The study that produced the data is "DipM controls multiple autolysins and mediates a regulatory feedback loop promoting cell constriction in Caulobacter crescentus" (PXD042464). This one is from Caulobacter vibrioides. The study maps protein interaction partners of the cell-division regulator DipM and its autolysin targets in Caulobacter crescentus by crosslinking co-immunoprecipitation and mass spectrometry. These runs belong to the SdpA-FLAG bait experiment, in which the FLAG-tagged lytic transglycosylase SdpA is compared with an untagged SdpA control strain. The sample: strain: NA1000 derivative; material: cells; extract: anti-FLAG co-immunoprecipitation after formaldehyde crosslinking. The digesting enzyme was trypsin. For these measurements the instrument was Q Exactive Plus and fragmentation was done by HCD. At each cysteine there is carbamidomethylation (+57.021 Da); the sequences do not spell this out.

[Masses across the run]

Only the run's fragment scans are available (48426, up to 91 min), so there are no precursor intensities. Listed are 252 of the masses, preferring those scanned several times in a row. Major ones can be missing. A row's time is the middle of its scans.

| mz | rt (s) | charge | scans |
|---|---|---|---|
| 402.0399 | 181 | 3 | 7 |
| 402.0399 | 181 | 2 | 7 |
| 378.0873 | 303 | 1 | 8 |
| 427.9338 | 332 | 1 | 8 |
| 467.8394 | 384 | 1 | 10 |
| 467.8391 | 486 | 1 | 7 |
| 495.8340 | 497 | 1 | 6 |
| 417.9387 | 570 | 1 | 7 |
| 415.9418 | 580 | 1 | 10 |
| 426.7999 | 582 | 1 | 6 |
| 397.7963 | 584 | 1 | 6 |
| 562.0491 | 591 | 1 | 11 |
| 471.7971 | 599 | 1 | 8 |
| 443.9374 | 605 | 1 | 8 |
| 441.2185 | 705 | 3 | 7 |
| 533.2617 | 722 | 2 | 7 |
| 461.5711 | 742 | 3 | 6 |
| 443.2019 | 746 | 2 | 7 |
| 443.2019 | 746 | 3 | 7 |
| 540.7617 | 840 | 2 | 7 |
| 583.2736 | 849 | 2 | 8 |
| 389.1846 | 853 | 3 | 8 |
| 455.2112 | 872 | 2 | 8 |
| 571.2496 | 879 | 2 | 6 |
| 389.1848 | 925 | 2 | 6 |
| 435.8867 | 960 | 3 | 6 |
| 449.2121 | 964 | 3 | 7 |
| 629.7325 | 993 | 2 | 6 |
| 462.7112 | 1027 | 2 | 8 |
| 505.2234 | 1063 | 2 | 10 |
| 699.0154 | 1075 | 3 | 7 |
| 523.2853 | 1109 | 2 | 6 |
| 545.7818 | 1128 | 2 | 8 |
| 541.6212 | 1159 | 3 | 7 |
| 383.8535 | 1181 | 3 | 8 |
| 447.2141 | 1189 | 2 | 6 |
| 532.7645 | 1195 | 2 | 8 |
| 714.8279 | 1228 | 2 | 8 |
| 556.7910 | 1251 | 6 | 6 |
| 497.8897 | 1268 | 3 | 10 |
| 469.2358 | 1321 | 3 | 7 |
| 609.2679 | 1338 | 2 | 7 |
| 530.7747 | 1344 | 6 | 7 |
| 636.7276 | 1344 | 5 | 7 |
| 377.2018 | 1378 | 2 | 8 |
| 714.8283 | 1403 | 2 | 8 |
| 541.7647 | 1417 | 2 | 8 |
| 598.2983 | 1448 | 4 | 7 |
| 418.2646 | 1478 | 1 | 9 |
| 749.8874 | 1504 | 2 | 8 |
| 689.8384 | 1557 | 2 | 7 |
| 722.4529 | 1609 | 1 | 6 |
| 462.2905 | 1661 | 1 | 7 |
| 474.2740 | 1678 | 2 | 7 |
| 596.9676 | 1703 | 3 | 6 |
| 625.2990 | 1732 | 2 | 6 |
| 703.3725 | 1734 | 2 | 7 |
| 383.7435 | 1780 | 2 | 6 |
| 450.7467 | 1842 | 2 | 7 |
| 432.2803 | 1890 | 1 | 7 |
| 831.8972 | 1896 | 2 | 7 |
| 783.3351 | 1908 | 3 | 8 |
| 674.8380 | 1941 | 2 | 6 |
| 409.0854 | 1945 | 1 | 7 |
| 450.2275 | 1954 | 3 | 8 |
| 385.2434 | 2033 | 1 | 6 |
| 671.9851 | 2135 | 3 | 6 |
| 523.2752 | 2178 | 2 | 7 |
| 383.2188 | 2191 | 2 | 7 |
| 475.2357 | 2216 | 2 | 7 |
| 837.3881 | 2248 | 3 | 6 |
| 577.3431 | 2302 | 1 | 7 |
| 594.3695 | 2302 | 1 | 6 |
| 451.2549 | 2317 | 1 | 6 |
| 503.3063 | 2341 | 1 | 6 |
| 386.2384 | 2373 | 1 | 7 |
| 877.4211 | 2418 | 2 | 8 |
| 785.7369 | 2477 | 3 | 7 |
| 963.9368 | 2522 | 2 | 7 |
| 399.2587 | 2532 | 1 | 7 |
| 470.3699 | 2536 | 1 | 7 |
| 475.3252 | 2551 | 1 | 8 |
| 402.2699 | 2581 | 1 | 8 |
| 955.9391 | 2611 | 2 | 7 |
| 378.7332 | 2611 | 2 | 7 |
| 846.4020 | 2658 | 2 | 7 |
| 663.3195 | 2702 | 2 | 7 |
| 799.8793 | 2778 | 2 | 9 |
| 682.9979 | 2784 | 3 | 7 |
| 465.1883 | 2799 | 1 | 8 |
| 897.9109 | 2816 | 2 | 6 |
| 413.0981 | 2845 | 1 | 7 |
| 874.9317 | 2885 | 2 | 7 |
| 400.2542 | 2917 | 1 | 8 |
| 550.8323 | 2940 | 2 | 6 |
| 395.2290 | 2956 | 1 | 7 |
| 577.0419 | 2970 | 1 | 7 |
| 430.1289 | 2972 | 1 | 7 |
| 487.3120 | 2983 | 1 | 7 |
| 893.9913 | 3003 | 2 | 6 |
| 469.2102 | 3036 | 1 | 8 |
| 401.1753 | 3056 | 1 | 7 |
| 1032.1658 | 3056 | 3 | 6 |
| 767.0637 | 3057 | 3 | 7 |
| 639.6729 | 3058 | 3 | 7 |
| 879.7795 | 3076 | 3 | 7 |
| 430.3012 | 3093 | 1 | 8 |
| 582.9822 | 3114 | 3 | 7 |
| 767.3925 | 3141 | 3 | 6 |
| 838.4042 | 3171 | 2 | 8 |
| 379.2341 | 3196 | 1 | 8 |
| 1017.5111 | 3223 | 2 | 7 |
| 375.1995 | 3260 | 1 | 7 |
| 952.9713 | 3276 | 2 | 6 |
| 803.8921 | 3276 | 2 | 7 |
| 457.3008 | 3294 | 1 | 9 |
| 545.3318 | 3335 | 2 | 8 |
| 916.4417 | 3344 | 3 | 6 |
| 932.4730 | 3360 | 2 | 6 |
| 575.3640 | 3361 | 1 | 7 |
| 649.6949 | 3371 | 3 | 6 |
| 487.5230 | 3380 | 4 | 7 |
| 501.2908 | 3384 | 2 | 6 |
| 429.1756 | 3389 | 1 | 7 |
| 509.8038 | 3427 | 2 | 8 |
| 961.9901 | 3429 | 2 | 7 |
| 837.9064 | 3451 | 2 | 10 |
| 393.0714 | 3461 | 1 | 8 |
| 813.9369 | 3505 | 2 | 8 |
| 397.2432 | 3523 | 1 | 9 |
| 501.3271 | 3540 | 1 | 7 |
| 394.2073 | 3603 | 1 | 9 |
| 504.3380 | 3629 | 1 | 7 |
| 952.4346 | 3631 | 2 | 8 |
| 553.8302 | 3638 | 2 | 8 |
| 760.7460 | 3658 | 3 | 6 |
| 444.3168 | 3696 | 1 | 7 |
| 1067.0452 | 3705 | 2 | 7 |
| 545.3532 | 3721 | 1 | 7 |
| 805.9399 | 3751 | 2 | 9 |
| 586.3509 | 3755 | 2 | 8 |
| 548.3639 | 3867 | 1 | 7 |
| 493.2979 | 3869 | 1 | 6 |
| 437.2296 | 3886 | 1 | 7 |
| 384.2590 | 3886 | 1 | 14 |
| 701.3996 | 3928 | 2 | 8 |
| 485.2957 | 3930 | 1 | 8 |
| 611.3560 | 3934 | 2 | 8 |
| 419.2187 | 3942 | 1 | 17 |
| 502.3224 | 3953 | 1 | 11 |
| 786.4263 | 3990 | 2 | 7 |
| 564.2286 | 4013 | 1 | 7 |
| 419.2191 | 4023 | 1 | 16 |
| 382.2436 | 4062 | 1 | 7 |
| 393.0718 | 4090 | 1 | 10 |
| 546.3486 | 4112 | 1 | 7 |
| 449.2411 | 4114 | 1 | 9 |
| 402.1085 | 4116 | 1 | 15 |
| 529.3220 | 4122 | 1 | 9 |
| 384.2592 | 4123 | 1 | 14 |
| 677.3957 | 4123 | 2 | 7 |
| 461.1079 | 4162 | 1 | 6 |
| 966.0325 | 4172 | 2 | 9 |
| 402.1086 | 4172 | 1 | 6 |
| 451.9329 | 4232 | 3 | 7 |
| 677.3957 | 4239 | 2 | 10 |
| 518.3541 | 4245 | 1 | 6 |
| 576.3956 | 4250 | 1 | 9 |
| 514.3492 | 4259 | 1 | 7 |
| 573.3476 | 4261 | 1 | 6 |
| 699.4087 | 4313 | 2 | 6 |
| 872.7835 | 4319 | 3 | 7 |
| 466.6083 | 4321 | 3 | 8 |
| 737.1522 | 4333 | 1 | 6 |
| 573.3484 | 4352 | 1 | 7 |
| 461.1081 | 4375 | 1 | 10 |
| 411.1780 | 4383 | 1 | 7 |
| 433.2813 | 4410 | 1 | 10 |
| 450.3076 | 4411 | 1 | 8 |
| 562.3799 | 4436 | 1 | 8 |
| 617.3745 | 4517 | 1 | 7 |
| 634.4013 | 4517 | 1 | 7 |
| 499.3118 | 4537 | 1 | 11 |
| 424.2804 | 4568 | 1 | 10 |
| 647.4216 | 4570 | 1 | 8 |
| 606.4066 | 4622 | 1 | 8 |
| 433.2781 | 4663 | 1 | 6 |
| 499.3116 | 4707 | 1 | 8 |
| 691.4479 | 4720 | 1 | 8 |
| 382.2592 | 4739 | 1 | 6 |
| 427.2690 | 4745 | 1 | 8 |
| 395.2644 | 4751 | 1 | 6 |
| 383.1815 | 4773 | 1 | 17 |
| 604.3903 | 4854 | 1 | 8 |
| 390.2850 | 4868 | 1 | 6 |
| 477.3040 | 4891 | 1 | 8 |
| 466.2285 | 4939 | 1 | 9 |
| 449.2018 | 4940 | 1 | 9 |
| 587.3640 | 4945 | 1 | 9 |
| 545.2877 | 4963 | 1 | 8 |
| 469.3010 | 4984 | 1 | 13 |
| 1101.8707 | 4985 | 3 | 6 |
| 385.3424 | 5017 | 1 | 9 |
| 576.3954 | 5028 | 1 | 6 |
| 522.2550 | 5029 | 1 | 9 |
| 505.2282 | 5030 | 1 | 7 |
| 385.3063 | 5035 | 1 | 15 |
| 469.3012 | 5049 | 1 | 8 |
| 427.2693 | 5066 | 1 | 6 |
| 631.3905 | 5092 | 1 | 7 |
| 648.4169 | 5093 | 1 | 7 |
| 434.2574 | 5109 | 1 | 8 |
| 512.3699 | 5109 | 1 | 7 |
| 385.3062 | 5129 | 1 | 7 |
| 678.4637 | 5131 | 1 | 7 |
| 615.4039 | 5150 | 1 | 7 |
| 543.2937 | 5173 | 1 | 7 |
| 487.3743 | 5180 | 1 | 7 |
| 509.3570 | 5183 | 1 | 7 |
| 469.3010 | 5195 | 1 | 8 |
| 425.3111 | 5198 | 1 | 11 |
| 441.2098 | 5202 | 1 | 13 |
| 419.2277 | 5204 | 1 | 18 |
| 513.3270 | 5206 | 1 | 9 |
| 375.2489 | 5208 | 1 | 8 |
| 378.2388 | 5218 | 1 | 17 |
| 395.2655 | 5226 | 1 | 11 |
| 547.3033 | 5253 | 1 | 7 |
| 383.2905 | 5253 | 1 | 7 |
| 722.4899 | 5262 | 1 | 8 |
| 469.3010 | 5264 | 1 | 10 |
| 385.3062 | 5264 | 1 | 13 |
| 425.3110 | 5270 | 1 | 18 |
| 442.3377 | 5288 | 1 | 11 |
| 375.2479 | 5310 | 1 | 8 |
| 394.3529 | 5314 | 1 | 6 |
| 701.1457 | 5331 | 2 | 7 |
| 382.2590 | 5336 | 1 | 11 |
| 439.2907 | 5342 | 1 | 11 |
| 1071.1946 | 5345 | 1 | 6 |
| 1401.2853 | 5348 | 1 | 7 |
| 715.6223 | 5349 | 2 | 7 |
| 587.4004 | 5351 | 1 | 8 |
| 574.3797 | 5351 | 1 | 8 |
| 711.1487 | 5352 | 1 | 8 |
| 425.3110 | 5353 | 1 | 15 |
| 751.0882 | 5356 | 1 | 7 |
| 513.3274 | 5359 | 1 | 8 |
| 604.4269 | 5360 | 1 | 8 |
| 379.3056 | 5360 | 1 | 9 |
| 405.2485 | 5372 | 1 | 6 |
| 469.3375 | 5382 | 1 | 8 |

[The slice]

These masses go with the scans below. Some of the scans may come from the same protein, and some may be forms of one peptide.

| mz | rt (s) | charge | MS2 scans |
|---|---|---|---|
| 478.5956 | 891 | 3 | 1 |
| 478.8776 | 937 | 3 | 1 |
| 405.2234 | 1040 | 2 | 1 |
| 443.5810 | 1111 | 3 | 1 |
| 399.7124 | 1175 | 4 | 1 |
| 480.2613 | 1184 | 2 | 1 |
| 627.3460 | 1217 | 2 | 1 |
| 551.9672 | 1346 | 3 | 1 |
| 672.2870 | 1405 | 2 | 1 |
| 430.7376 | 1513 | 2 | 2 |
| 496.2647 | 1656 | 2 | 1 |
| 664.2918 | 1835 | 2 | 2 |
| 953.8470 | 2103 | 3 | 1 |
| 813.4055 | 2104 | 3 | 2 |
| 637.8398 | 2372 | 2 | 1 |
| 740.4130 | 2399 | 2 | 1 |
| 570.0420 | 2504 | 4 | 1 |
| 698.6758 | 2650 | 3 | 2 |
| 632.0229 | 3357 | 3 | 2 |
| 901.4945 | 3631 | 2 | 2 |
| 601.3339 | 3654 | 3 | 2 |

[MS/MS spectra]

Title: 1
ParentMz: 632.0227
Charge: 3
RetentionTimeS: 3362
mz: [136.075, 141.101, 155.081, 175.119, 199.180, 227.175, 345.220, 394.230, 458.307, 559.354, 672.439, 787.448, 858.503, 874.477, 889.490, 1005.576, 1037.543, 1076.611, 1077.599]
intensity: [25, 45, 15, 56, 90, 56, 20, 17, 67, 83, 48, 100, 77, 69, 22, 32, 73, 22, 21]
Proposed sequence: APGVLGHSVAFGELTIVAR
Estimated confidence: 0.90
Source protein: NADH-quinone oxidoreductase subunit C (nuoC, Q9A6X2)
Peak assignments: y5 (559.35) | y8 (858.50) | y4 (458.31) | y1 (175.12) | y6 (672.44) | a2 (141.10) | y9 (1005.58) | y10 (1076.61) | b10 (889.49) | y3 (345.22) | int. PG (155.08)

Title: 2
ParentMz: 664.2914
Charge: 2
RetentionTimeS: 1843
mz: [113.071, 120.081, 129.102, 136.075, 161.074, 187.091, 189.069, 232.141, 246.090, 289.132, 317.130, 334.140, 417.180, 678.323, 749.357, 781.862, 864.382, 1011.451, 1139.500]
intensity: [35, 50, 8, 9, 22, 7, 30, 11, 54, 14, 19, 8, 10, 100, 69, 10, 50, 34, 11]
Proposed sequence: GMGAFDAPGYEGR
Estimated confidence: 0.99
Source protein: Transketolase (CCNA_03735, A0A0H3CFS6)
Peak assignments: y6 (678.32) | y7 (749.36) | b3 (246.09) | y8 (864.38) | immonium F (120.08) | y9 (1011.45) | b2 (189.07) | a2 (161.07) | b4 (317.13) | a4 (289.13) | y11 (1139.50) | y2 (232.14) | immonium Y (136.08) | int. AFD (334.14)

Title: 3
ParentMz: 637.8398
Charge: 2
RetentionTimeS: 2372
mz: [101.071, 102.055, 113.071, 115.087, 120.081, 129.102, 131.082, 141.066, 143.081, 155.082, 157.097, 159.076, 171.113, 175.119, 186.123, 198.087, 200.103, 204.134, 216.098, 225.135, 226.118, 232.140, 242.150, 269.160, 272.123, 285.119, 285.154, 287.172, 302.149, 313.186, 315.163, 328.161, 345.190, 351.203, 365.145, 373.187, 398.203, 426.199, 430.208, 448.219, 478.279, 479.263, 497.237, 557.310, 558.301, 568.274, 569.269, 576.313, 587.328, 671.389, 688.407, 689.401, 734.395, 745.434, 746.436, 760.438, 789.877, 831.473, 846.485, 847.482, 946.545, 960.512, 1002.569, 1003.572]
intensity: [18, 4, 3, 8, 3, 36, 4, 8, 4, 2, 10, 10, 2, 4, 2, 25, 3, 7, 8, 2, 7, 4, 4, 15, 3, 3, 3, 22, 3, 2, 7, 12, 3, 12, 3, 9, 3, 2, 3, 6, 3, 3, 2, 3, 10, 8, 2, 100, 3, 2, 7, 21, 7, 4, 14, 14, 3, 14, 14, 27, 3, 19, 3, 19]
Proposed sequence: GTGVEAAIPGAFGK
Estimated confidence: 0.99
Source protein: Multimodular transpeptidase-transglycosylase PBP 1A (pbp1A, A0A0H3C701)
Peak assignments: y6 (576.31) | y1-H2O (129.10) | b3-H2O (198.09) | a4 (287.17) | y7 (689.40) | y10 (960.51) | y9 (831.47) | y8 (760.44) | y3 (351.20) | b2 (159.08) | int. GV (157.10) | int. PGAF (373.19) | b2-H2O (141.07) | b3 (216.10) | b7-H2O (568.27) | y2 (204.13) | int. PGA (226.12) | b4 (315.16) | a2 (131.08) | immonium E (102.06) | int. EAA (272.12) | y5 (479.26) | immonium F (120.08) | int. PGAFG (430.21) | int. PG (155.08) | y2-H2O (186.12) | b6-H2O (497.24) | b5-H2O (426.20)
Further peaks fit a co-eluting peptide: AAQGVTGPLFVGR (2+), giving b2 (143.08) | y1 (175.12) | y2 (232.14) | b4 (328.16) | y4 (478.28) | y7 (745.43) | y8 (846.49) | y10 (1002.57)

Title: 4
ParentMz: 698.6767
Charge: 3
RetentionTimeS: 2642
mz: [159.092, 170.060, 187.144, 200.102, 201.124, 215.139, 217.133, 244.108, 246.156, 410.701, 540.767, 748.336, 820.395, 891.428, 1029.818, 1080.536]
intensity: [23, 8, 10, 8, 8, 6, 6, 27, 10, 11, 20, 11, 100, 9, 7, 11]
Proposed sequence: WGLPKDYPM(+15.99)VAPNYAEAR
Estimated confidence: 0.60
Alternative assignments: other [0.40]
Source protein: ROS/MUCR transcriptional regulator MucR2 (mucR2, A0A0H3C684), if the peptide is right
Peak assignments: y7 (820.40) | b2 (244.11) | immonium W (159.09) | y7++ (410.70) | y13-NH3++ (748.34) | y2 (246.16) | y8 (891.43)

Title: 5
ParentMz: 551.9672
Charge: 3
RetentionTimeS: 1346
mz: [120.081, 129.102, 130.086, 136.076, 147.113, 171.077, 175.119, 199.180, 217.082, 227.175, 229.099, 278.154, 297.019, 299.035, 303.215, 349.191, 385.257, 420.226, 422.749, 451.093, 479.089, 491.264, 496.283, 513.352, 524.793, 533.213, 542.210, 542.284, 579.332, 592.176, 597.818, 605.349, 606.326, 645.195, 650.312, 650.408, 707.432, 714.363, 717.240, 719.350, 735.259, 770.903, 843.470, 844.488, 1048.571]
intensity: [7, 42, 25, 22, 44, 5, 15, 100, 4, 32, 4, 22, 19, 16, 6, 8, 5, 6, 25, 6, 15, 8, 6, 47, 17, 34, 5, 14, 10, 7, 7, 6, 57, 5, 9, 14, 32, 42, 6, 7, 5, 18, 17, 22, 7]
Proposed sequence: ILTDYGFHGHPLRK
Estimated confidence: 0.99
Source protein: NADH-quinone oxidoreductase subunit C (nuoC, Q9A6X2)
Peak assignments: a2 (199.18) | y10++ (606.33) | y4 (513.35) | y1 (147.11) | y1-H2O (129.10) | y12++ (714.36) | b2 (227.18) | y6 (707.43) | y7++ (422.75) | y1-NH3 (130.09) | y7 (844.49) | immonium Y (136.08) | y13++ (770.90) | y9++ (524.79) | y5 (650.41) | immonium F (120.08) | y9 (1048.57) | y10-NH3++ (597.82) | y8++ (496.28) | y2 (303.22) | int. TD (217.08)

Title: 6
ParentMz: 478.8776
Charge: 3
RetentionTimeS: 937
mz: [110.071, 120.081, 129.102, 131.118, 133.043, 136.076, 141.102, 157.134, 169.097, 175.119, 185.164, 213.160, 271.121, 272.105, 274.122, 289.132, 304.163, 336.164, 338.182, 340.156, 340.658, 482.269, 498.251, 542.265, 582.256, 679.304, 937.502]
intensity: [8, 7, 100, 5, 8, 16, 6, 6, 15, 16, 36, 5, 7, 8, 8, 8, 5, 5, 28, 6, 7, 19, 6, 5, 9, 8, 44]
Proposed sequence: TKYDM(+15.99)TPEDYR
Estimated confidence: 0.90
Source protein: ROS/MUCR transcriptional regulator MucR2 (mucR2, A0A0H3C684)
Peak assignments: y2 (338.18) | y1 (175.12) | immonium Y (136.08) | y4 (582.26) | y5 (679.30) | y5++ (340.16)

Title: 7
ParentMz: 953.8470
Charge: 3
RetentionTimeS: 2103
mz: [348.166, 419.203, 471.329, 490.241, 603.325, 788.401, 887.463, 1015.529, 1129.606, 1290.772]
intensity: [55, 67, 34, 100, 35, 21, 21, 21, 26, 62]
Proposed sequence: (-17.03)-QVHAALANVGAPDAEAAPTPKEPAVPVKK
Estimated confidence: 0.90
Source protein: ROS/MUCR transcriptional regulator MucR2 (mucR2, A0A0H3C684)
Peak assignments: b5 (490.24) | b4 (419.20) | y12 (1290.77) | b3 (348.17) | b6 (603.33) | y4 (471.33) | b9 (887.46) | b11 (1015.53) | b8 (788.40)

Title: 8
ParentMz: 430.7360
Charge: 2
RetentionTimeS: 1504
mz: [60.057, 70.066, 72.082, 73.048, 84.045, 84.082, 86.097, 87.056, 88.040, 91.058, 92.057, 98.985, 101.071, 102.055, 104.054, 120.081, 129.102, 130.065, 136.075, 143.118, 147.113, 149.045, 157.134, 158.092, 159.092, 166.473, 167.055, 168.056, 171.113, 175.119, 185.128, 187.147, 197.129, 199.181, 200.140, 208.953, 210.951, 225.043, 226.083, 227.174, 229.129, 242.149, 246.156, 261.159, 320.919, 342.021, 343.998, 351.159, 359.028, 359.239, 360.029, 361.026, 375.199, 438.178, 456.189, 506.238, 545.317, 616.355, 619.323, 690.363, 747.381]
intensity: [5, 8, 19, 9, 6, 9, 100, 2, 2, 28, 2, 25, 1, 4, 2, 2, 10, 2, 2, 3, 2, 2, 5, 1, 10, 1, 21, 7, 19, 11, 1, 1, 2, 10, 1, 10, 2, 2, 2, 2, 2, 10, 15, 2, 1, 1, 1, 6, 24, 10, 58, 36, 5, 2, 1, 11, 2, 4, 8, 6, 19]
Proposed sequence: LGALMEAR
Estimated confidence: 0.99
Source protein: Transketolase (CCNA_03735, A0A0H3CFS6)
Peak assignments: immonium L/I (86.10) | y7 (747.38) | b2 (171.11) | y2 (246.16) | y4 (506.24) | y1 (175.12) | b3 (242.15) | y5 (619.32) | immonium E-H2O (84.05) | y6 (690.36) | y3 (375.20) | immonium E (102.06) | a2 (143.12) | y2-NH3 (229.13) | immonium M (104.05) | y1-NH3 (158.09)

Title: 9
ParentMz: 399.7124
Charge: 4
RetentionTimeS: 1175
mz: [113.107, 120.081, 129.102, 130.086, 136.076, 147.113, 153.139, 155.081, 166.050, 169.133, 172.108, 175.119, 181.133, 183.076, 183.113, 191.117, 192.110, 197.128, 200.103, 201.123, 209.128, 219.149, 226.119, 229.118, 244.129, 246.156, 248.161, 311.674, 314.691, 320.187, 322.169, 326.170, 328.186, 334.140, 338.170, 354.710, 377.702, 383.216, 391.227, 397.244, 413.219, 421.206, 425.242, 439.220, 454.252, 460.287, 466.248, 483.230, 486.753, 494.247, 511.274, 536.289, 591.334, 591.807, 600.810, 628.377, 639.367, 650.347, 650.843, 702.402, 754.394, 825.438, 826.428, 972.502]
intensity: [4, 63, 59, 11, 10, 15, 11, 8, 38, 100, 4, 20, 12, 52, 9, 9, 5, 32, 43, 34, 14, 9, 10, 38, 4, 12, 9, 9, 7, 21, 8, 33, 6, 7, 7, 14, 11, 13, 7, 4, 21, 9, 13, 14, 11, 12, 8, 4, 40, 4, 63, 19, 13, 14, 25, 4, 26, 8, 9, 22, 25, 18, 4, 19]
Proposed sequence: AQPVEVFADKGAHAR
Estimated confidence: 0.99
Source protein: Glutathione synthetase (gshB, Q9ABS9)
Peak assignments: int. PV-CO (169.13) | y5 (511.27) | immonium F (120.08) | b2-NH3 (183.08) | b2 (200.10) | y9++ (486.75) | int. VE (229.12) | int. VE-CO (201.12) | int. PVE (326.17) | int. PV (197.13) | y6 (639.37) | y7 (754.39) | y11++ (600.81) | y8++ (413.22) | y6++ (320.19) | y1 (175.12) | y10++ (536.29) | y9 (972.50) | y8 (825.44) | y11-H2O++ (591.81) | int. PVEV (425.24) | y3 (383.22) | y2 (246.16) | y7++ (377.70) | y4 (454.25) | int. QP (226.12) | y6-NH3++ (311.67) | y12++ isotope (650.84) | y12++ (650.35) | y13+++ (466.25) | int. FAD (334.14) | int. VEV (328.19) | y3++ (192.11) | a2 (172.11) | int. DK (244.13) | y5-NH3 (494.25)

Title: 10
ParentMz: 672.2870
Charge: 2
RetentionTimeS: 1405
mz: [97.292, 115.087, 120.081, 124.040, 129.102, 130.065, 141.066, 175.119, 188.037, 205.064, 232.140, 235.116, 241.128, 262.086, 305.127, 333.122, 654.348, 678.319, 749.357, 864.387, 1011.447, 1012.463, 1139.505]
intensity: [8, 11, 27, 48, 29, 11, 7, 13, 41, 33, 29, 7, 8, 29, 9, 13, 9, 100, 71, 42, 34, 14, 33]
Against scan 2, this peptide measures about 15.99 Da heavier. The peaks in common include that scan's y2, y6, y7, y8, y9 and y11. Moved by the same mass: that scan's b2 to 205.06, b3 to 262.09, b4 to 333.12.
Proposed sequence: GM(+15.99)GAFDAPGYEGR
Estimated confidence: 0.99
Source protein: Transketolase (CCNA_03735, A0A0H3CFS6)
Peak assignments: y6 (678.32) | y7 (749.36) | y8 (864.39) | y9 (1011.45) | b2 (205.06) | y11 (1139.51) | y2 (232.14) | b3 (262.09) | immonium F (120.08) | y1 (175.12) | b4 (333.12) | a4 (305.13) | b2-CH4SO (141.07)

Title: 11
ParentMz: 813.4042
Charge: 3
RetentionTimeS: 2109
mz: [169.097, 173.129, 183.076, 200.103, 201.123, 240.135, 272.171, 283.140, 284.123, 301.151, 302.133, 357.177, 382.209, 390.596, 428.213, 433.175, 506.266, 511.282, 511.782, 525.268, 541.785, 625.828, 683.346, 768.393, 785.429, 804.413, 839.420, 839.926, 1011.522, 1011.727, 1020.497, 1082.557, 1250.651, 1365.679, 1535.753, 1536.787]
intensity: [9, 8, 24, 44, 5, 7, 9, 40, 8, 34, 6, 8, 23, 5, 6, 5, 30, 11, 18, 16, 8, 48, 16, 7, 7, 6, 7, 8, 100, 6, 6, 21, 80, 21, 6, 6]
Proposed sequence: AQTVMTEAAGLDPAAPEDAAQKPR
Estimated confidence: 0.90
Source protein: Multimodular transpeptidase-transglycosylase PBP 1A (pbp1A, A0A0H3C701)
Peak assignments: y9 (1011.52) | y12 (1250.65) | y12++ (625.83) | b2 (200.10) | b3-H2O (283.14) | b3 (301.15) | y9++ (506.27) | b2-NH3 (183.08) | b4-H2O (382.21) | y13 (1365.68) | y10 (1082.56) | y13++ (683.35) | y2 (272.17) | int. PA (169.10) | y17++ isotope (839.93) | int. AGLD (357.18) | y10++ (541.79) | int. TV-CO (173.13) | b3-NH3 (284.12) | y15++ (768.39) | y7 (785.43) | int. PAA (240.14) | y17++ (839.42) | int. TEA (302.13) | int. MTEA (433.18) | int. TV (201.12)

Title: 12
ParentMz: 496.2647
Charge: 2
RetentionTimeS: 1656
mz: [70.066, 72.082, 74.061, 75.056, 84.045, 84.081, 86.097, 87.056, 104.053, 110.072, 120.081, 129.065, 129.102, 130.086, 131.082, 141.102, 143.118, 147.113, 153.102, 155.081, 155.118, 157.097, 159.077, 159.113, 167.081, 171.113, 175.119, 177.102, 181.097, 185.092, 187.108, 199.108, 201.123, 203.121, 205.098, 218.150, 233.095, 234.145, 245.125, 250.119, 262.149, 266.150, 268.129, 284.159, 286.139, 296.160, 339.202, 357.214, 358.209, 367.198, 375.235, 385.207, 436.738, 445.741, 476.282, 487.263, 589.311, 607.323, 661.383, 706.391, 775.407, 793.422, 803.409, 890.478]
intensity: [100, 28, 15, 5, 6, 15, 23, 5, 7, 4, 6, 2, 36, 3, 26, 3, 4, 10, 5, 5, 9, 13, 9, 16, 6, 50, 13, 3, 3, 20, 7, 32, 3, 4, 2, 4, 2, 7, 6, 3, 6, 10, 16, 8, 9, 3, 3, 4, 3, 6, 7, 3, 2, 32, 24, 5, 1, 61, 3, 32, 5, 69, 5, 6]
Proposed sequence: TPSVMTLSR
Estimated confidence: 0.99
Source protein: Transketolase (CCNA_03735, A0A0H3CFS6)
Peak assignments: immonium P (70.07) | y7 (793.42) | y5 (607.32) | a2 (171.11) | y6 (706.39) | y8++ (445.74) | b2 (199.11) | immonium V (72.08) | y4 (476.28) | immonium L/I (86.10) | int. PS (185.09) | b3-H2O (268.13) | int. SV-CO (159.11) | a1 (74.06) | y1 (175.12) | int. PS-CO (157.10) | int. PSV-H2O (266.15) | b3 (286.14) | int. PSV (284.16) | y3 (375.24) | int. SV (187.11) | immonium M (104.05) | y8 (890.48) | y2-NH3 (245.13) | b4-H2O (367.20) | int. PS-H2O (167.08) | y2 (262.15) | y7-H2O (775.41) | parent-H2O++ (487.26) | a4 (357.21) | y3-NH3 (358.21) | b2-H2O (181.10) | b4 (385.21) | int. LS (201.12) | int. MT-CO (205.10) | int. MT (233.10) | y8-H2O++ (436.74) | y5-H2O (589.31)

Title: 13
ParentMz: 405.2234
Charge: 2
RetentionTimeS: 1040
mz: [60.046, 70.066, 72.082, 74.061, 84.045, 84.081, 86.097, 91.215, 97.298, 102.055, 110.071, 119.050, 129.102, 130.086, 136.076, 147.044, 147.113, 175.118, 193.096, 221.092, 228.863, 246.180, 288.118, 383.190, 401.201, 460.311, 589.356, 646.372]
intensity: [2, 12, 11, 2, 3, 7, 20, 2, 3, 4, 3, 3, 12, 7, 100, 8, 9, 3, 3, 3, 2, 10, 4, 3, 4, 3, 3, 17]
Proposed sequence: YGETIVK
Estimated confidence: 0.99
Source protein: Multimodular transpeptidase-transglycosylase PBP 1A (pbp1A, A0A0H3C701)
Peak assignments: immonium Y (136.08) | immonium L/I (86.10) | y6 (646.37) | y1-H2O (129.10) | immonium V (72.08) | y2 (246.18) | y1 (147.11) | immonium K-NH3 (84.08) | y1-NH3 (130.09) | int. GET (288.12) | int. GETI (401.20) | immonium E (102.06) | y5 (589.36) | a2 (193.10) | immonium E-H2O (84.05) | y4 (460.31) | b2 (221.09) | immonium T (74.06)

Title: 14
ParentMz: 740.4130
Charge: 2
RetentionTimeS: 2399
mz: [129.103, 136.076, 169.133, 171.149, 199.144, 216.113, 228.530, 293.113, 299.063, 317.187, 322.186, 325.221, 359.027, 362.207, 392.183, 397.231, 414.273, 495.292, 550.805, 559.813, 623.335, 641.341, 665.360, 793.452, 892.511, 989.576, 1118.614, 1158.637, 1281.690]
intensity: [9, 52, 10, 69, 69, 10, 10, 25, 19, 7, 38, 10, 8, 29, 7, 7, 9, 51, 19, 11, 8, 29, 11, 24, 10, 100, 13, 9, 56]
Proposed sequence: VVYEPVKITEFR
Estimated confidence: 0.99
Source protein: NADH-quinone oxidoreductase subunit C (nuoC, Q9A6X2)
Peak assignments: y8 (989.58) | b2 (199.14) | a2 (171.15) | y10 (1281.69) | immonium Y (136.08) | y8++ (495.29) | y2 (322.19) | y10++ (641.34) | b3 (362.21) | int. YE (293.11) | y6 (793.45) | y9-H2O++ (550.81) | y9 (1118.61) | y9++ (559.81) | y5 (665.36) | int. PVK (325.22) | b10 (1158.64) | y6++ (397.23) | int. VYE (392.18)

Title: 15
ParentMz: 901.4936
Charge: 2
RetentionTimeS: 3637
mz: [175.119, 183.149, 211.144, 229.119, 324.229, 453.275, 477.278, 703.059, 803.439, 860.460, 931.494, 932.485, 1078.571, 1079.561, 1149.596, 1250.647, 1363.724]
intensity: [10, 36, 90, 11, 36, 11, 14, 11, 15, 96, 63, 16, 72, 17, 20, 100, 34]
Proposed sequence: EVPLITAFAGSSNVAAVR
Estimated confidence: 0.99
Source protein: Multimodular transpeptidase-transglycosylase PBP 1A (pbp1A, A0A0H3C701)
Peak assignments: y13 (1250.65) | y9 (860.46) | int. PL (211.14) | y11 (1078.57) | y10 (931.49) | int. PL-CO (183.15) | int. PLI (324.23) | y14 (1363.72) | y12 (1149.60) | y8 (803.44) | b2 (229.12) | y1 (175.12)

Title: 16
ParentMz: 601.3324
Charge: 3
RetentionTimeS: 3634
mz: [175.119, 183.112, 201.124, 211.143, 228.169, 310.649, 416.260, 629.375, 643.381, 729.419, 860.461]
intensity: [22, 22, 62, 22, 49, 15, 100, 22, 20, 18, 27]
Proposed sequence: EVPLITAFAGSSNVAAVR
Estimated confidence: 0.60
Alternative assignments: other [0.40]
Source protein: Multimodular transpeptidase-transglycosylase PBP 1A (pbp1A, A0A0H3C701), if the peptide is right
Peak assignments: y4 (416.26) | a2 (201.12) | y9 (860.46) | int. PL (211.14) | y1 (175.12) | y6 (629.38) | int. PLITAF (643.38)

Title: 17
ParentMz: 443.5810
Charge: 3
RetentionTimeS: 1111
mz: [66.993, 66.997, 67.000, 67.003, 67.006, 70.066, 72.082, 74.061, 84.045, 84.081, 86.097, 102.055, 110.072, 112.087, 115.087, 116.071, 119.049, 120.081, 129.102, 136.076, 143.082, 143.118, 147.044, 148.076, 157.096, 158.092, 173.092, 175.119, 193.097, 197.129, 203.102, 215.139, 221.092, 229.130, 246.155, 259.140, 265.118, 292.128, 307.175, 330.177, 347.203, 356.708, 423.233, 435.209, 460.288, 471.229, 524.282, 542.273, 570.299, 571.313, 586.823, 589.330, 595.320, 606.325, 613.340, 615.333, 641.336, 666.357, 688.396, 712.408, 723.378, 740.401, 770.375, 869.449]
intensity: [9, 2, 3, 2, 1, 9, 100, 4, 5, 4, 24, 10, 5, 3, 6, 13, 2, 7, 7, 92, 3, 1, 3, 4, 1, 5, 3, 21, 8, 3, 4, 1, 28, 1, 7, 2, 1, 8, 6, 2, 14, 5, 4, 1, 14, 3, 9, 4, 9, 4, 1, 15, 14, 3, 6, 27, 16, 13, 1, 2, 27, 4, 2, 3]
Proposed sequence: VGGRAEAVELTAR
Estimated confidence: 0.99
Source protein: Glutathione synthetase (gshB, Q9ABS9)
Peak assignments: immonium V (72.08) | y12++ (615.33) | b8-NH3 (723.38) | immonium L/I (86.10) | y1 (175.12) | b7 (641.34) | y5 (589.33) | y4 (460.29) | y3 (347.20) | immonium E (102.06) | b6 (570.30) | y2 (246.16) | a2 (129.10) | a7 (613.34) | y1-NH3 (158.09) | immonium E-H2O (84.05) | immonium T (74.06) | b8 (740.40) | y5-H2O (571.31) | b9 (869.45) | int. TA (173.09) | y12-H2O++ (606.33) | int. LT-H2O (197.13) | immonium R-NH3 (112.09) | a8 (712.41) | y3-NH3 (330.18) | y2-NH3 (229.13) | y11++ (586.82) | b2 (157.10) | y6 (688.40) | int. LT (215.14)

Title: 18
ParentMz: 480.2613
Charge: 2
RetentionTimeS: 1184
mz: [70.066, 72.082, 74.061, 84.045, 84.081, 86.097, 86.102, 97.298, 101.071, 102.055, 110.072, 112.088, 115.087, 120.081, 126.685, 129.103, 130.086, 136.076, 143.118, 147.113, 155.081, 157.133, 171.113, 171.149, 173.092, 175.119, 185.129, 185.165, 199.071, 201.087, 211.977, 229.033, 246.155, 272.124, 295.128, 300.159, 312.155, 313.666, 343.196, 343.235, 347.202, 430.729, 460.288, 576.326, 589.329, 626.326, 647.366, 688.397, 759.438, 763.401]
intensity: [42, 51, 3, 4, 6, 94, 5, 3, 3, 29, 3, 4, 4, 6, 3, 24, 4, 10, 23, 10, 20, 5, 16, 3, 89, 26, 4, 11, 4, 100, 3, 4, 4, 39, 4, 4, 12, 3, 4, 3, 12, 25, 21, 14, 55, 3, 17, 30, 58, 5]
Against scan 17, this peptide measures about 369.21 Da lighter. Recurring here: scan 17's y1, y2, y3, y4, y5 and y6. Moved by the same mass: that scan's b6 to 201.09 (b2 here), b7 to 272.12 (b3 here).
Proposed sequence: AEAVELTAR
Estimated confidence: 0.99
Source protein: Glutathione synthetase (gshB, Q9ABS9)
Peak assignments: b2 (201.09) | immonium L/I (86.10) | a2 (173.09) | y7 (759.44) | y5 (589.33) | immonium V (72.08) | b3 (272.12) | y6 (688.40) | immonium E (102.06) | y1 (175.12) | int. AV-CO (143.12) | y4 (460.29) | int. AV (171.11) | y3 (347.20) | immonium E-H2O (84.05) | y2 (246.16) | immonium R-NH3 (112.09) | immonium T (74.06)

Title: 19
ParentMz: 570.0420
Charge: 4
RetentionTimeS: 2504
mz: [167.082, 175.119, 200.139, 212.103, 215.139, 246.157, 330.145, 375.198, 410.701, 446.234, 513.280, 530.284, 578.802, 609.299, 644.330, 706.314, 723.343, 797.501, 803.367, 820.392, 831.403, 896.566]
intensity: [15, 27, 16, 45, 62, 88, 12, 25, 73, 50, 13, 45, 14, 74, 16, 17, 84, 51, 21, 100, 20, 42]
Proposed sequence: AKWGLPKDYPMVAPNYAEAR
Estimated confidence: 0.99
Source protein: ROS/MUCR transcriptional regulator MucR2 (mucR2, A0A0H3C684)
Peak assignments: y7 (820.39) | y2 (246.16) | y6 (723.34) | y5 (609.30) | y7++ (410.70) | y4 (446.23) | b9++ (530.28) | int. PN (212.10) | y1 (175.12) | y3 (375.20) | y7-NH3 (803.37) | y6-NH3 (706.31) | b2 (200.14) | b11++ (644.33)

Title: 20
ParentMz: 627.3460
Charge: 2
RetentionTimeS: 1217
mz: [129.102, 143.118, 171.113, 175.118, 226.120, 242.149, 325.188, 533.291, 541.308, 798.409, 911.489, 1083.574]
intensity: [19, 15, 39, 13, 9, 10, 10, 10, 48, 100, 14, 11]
Proposed sequence: VAATIGAEPAPTR
Estimated confidence: 0.99
Source protein: Type IV secretory pathway, VirB10 channel protein (CCNA_02504, A0A0H3C993)
Peak assignments: y8 (798.41) | y5 (541.31) | b2 (171.11) | a2 (143.12) | y9 (911.49) | y1 (175.12) | y11 (1083.57) | y11-H2O++ (533.29) | b3 (242.15) | b4-H2O (325.19)

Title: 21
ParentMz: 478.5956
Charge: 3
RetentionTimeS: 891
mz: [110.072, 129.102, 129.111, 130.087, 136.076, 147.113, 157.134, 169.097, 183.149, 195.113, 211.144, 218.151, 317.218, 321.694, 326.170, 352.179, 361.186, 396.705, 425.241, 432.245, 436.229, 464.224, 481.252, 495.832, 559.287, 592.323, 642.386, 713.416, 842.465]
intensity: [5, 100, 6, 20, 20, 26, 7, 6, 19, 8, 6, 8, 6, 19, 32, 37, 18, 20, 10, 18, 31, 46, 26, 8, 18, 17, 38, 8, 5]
Proposed sequence: RGSYKEAPIDVAK
Estimated confidence: 0.99
Source protein: Multimodular transpeptidase-transglycosylase PBP 1A (pbp1A, A0A0H3C701)
Peak assignments: y1-H2O (129.10) | b4 (464.22) | y6 (642.39) | b6-H2O++ (352.18) | int. PID (326.17) | b8-H2O++ (436.23) | y1 (147.11) | y1-NH3 (130.09) | immonium Y (136.08) | b7++ (396.71) | y6++ (321.69) | int. PI-CO (183.15) | b10++ (559.29) | b6++ (361.19) | y4 (432.25) | b5 (592.32) | int. PIDV (425.24) | y7 (713.42) | y2 (218.15) | int. AP (169.10) | int. PI (211.14) | y3 (317.22) | y8 (842.47)

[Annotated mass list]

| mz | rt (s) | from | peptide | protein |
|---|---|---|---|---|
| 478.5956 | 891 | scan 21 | RGSYKEAPIDVAK | pbp1A |
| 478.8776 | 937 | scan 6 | TKYDM(+15.99)TPEDYR | mucR2 |
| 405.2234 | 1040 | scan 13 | YGETIVK | pbp1A |
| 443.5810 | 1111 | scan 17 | VGGRAEAVELTAR | gshB |
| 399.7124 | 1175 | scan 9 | AQPVEVFADKGAHAR | gshB |
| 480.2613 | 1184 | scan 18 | AEAVELTAR | gshB |
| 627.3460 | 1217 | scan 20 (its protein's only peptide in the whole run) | VAATIGAEPAPTR | Type IV secretory pathway, VirB10 channel protein (A0A0H3C993) (rests on one peptide) |
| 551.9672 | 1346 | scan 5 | ILTDYGFHGHPLRK | nuoC |
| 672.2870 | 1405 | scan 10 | GM(+15.99)GAFDAPGYEGR | Transketolase (A0A0H3CFS6) |
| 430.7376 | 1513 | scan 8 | LGALMEAR | Transketolase (A0A0H3CFS6) |
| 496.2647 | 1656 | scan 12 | TPSVMTLSR | Transketolase (A0A0H3CFS6) |
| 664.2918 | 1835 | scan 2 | GMGAFDAPGYEGR | Transketolase (A0A0H3CFS6) |
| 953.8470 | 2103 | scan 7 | (-17.03)-QVHAALANVGAPDAEAAPTPKEPAVPVKK | mucR2 |
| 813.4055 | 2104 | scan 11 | AQTVMTEAAGLDPAAPEDAAQKPR | pbp1A |
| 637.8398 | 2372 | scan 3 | GTGVEAAIPGAFGK | pbp1A |
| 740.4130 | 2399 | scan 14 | VVYEPVKITEFR | nuoC |
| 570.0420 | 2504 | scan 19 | AKWGLPKDYPMVAPNYAEAR | mucR2 |
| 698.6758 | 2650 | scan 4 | WGLPKDYPM(+15.99)VAPNYAEAR (uncertain) | mucR2, if the peptide is right |
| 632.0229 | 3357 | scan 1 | APGVLGHSVAFGELTIVAR | nuoC |
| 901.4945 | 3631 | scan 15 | EVPLITAFAGSSNVAAVR | pbp1A |
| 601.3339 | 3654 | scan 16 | EVPLITAFAGSSNVAAVR (uncertain) | pbp1A, if the peptide is right |

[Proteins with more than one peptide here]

- Scans 1, 5 and 14: 3 peptides of NADH-quinone oxidoreductase subunit C (nuoC, Q9A6X2). These scans cover residues 16-34, 132-145 and 164-175 of its 197 residues.
- Scans 2, 8, 10 and 12: 3 peptides of Transketolase (CCNA_03735, A0A0H3CFS6). These scans cover residues 385-397, 441-448 and 506-514 of its 653 residues.
- Scans 3, 11, 13, 15 and 21: 5 peptides of Multimodular transpeptidase-transglycosylase PBP 1A (pbp1A, A0A0H3C701). These scans cover residues 27-50, 227-239, 443-449, 560-577 and 667-680 of its 794 residues. Scan 16 may belong here too.
- Scans 6, 7 and 19: 3 peptides of ROS/MUCR transcriptional regulator MucR2 (mucR2, A0A0H3C684). These scans cover residues 35-63 and 88-118 of its 139 residues. Scan 4 may belong here too.
- Scans 9, 17 and 18: 3 peptides of Glutathione synthetase (gshB, Q9ABS9). These scans cover residues 55-69 and 238-250 of its 317 residues.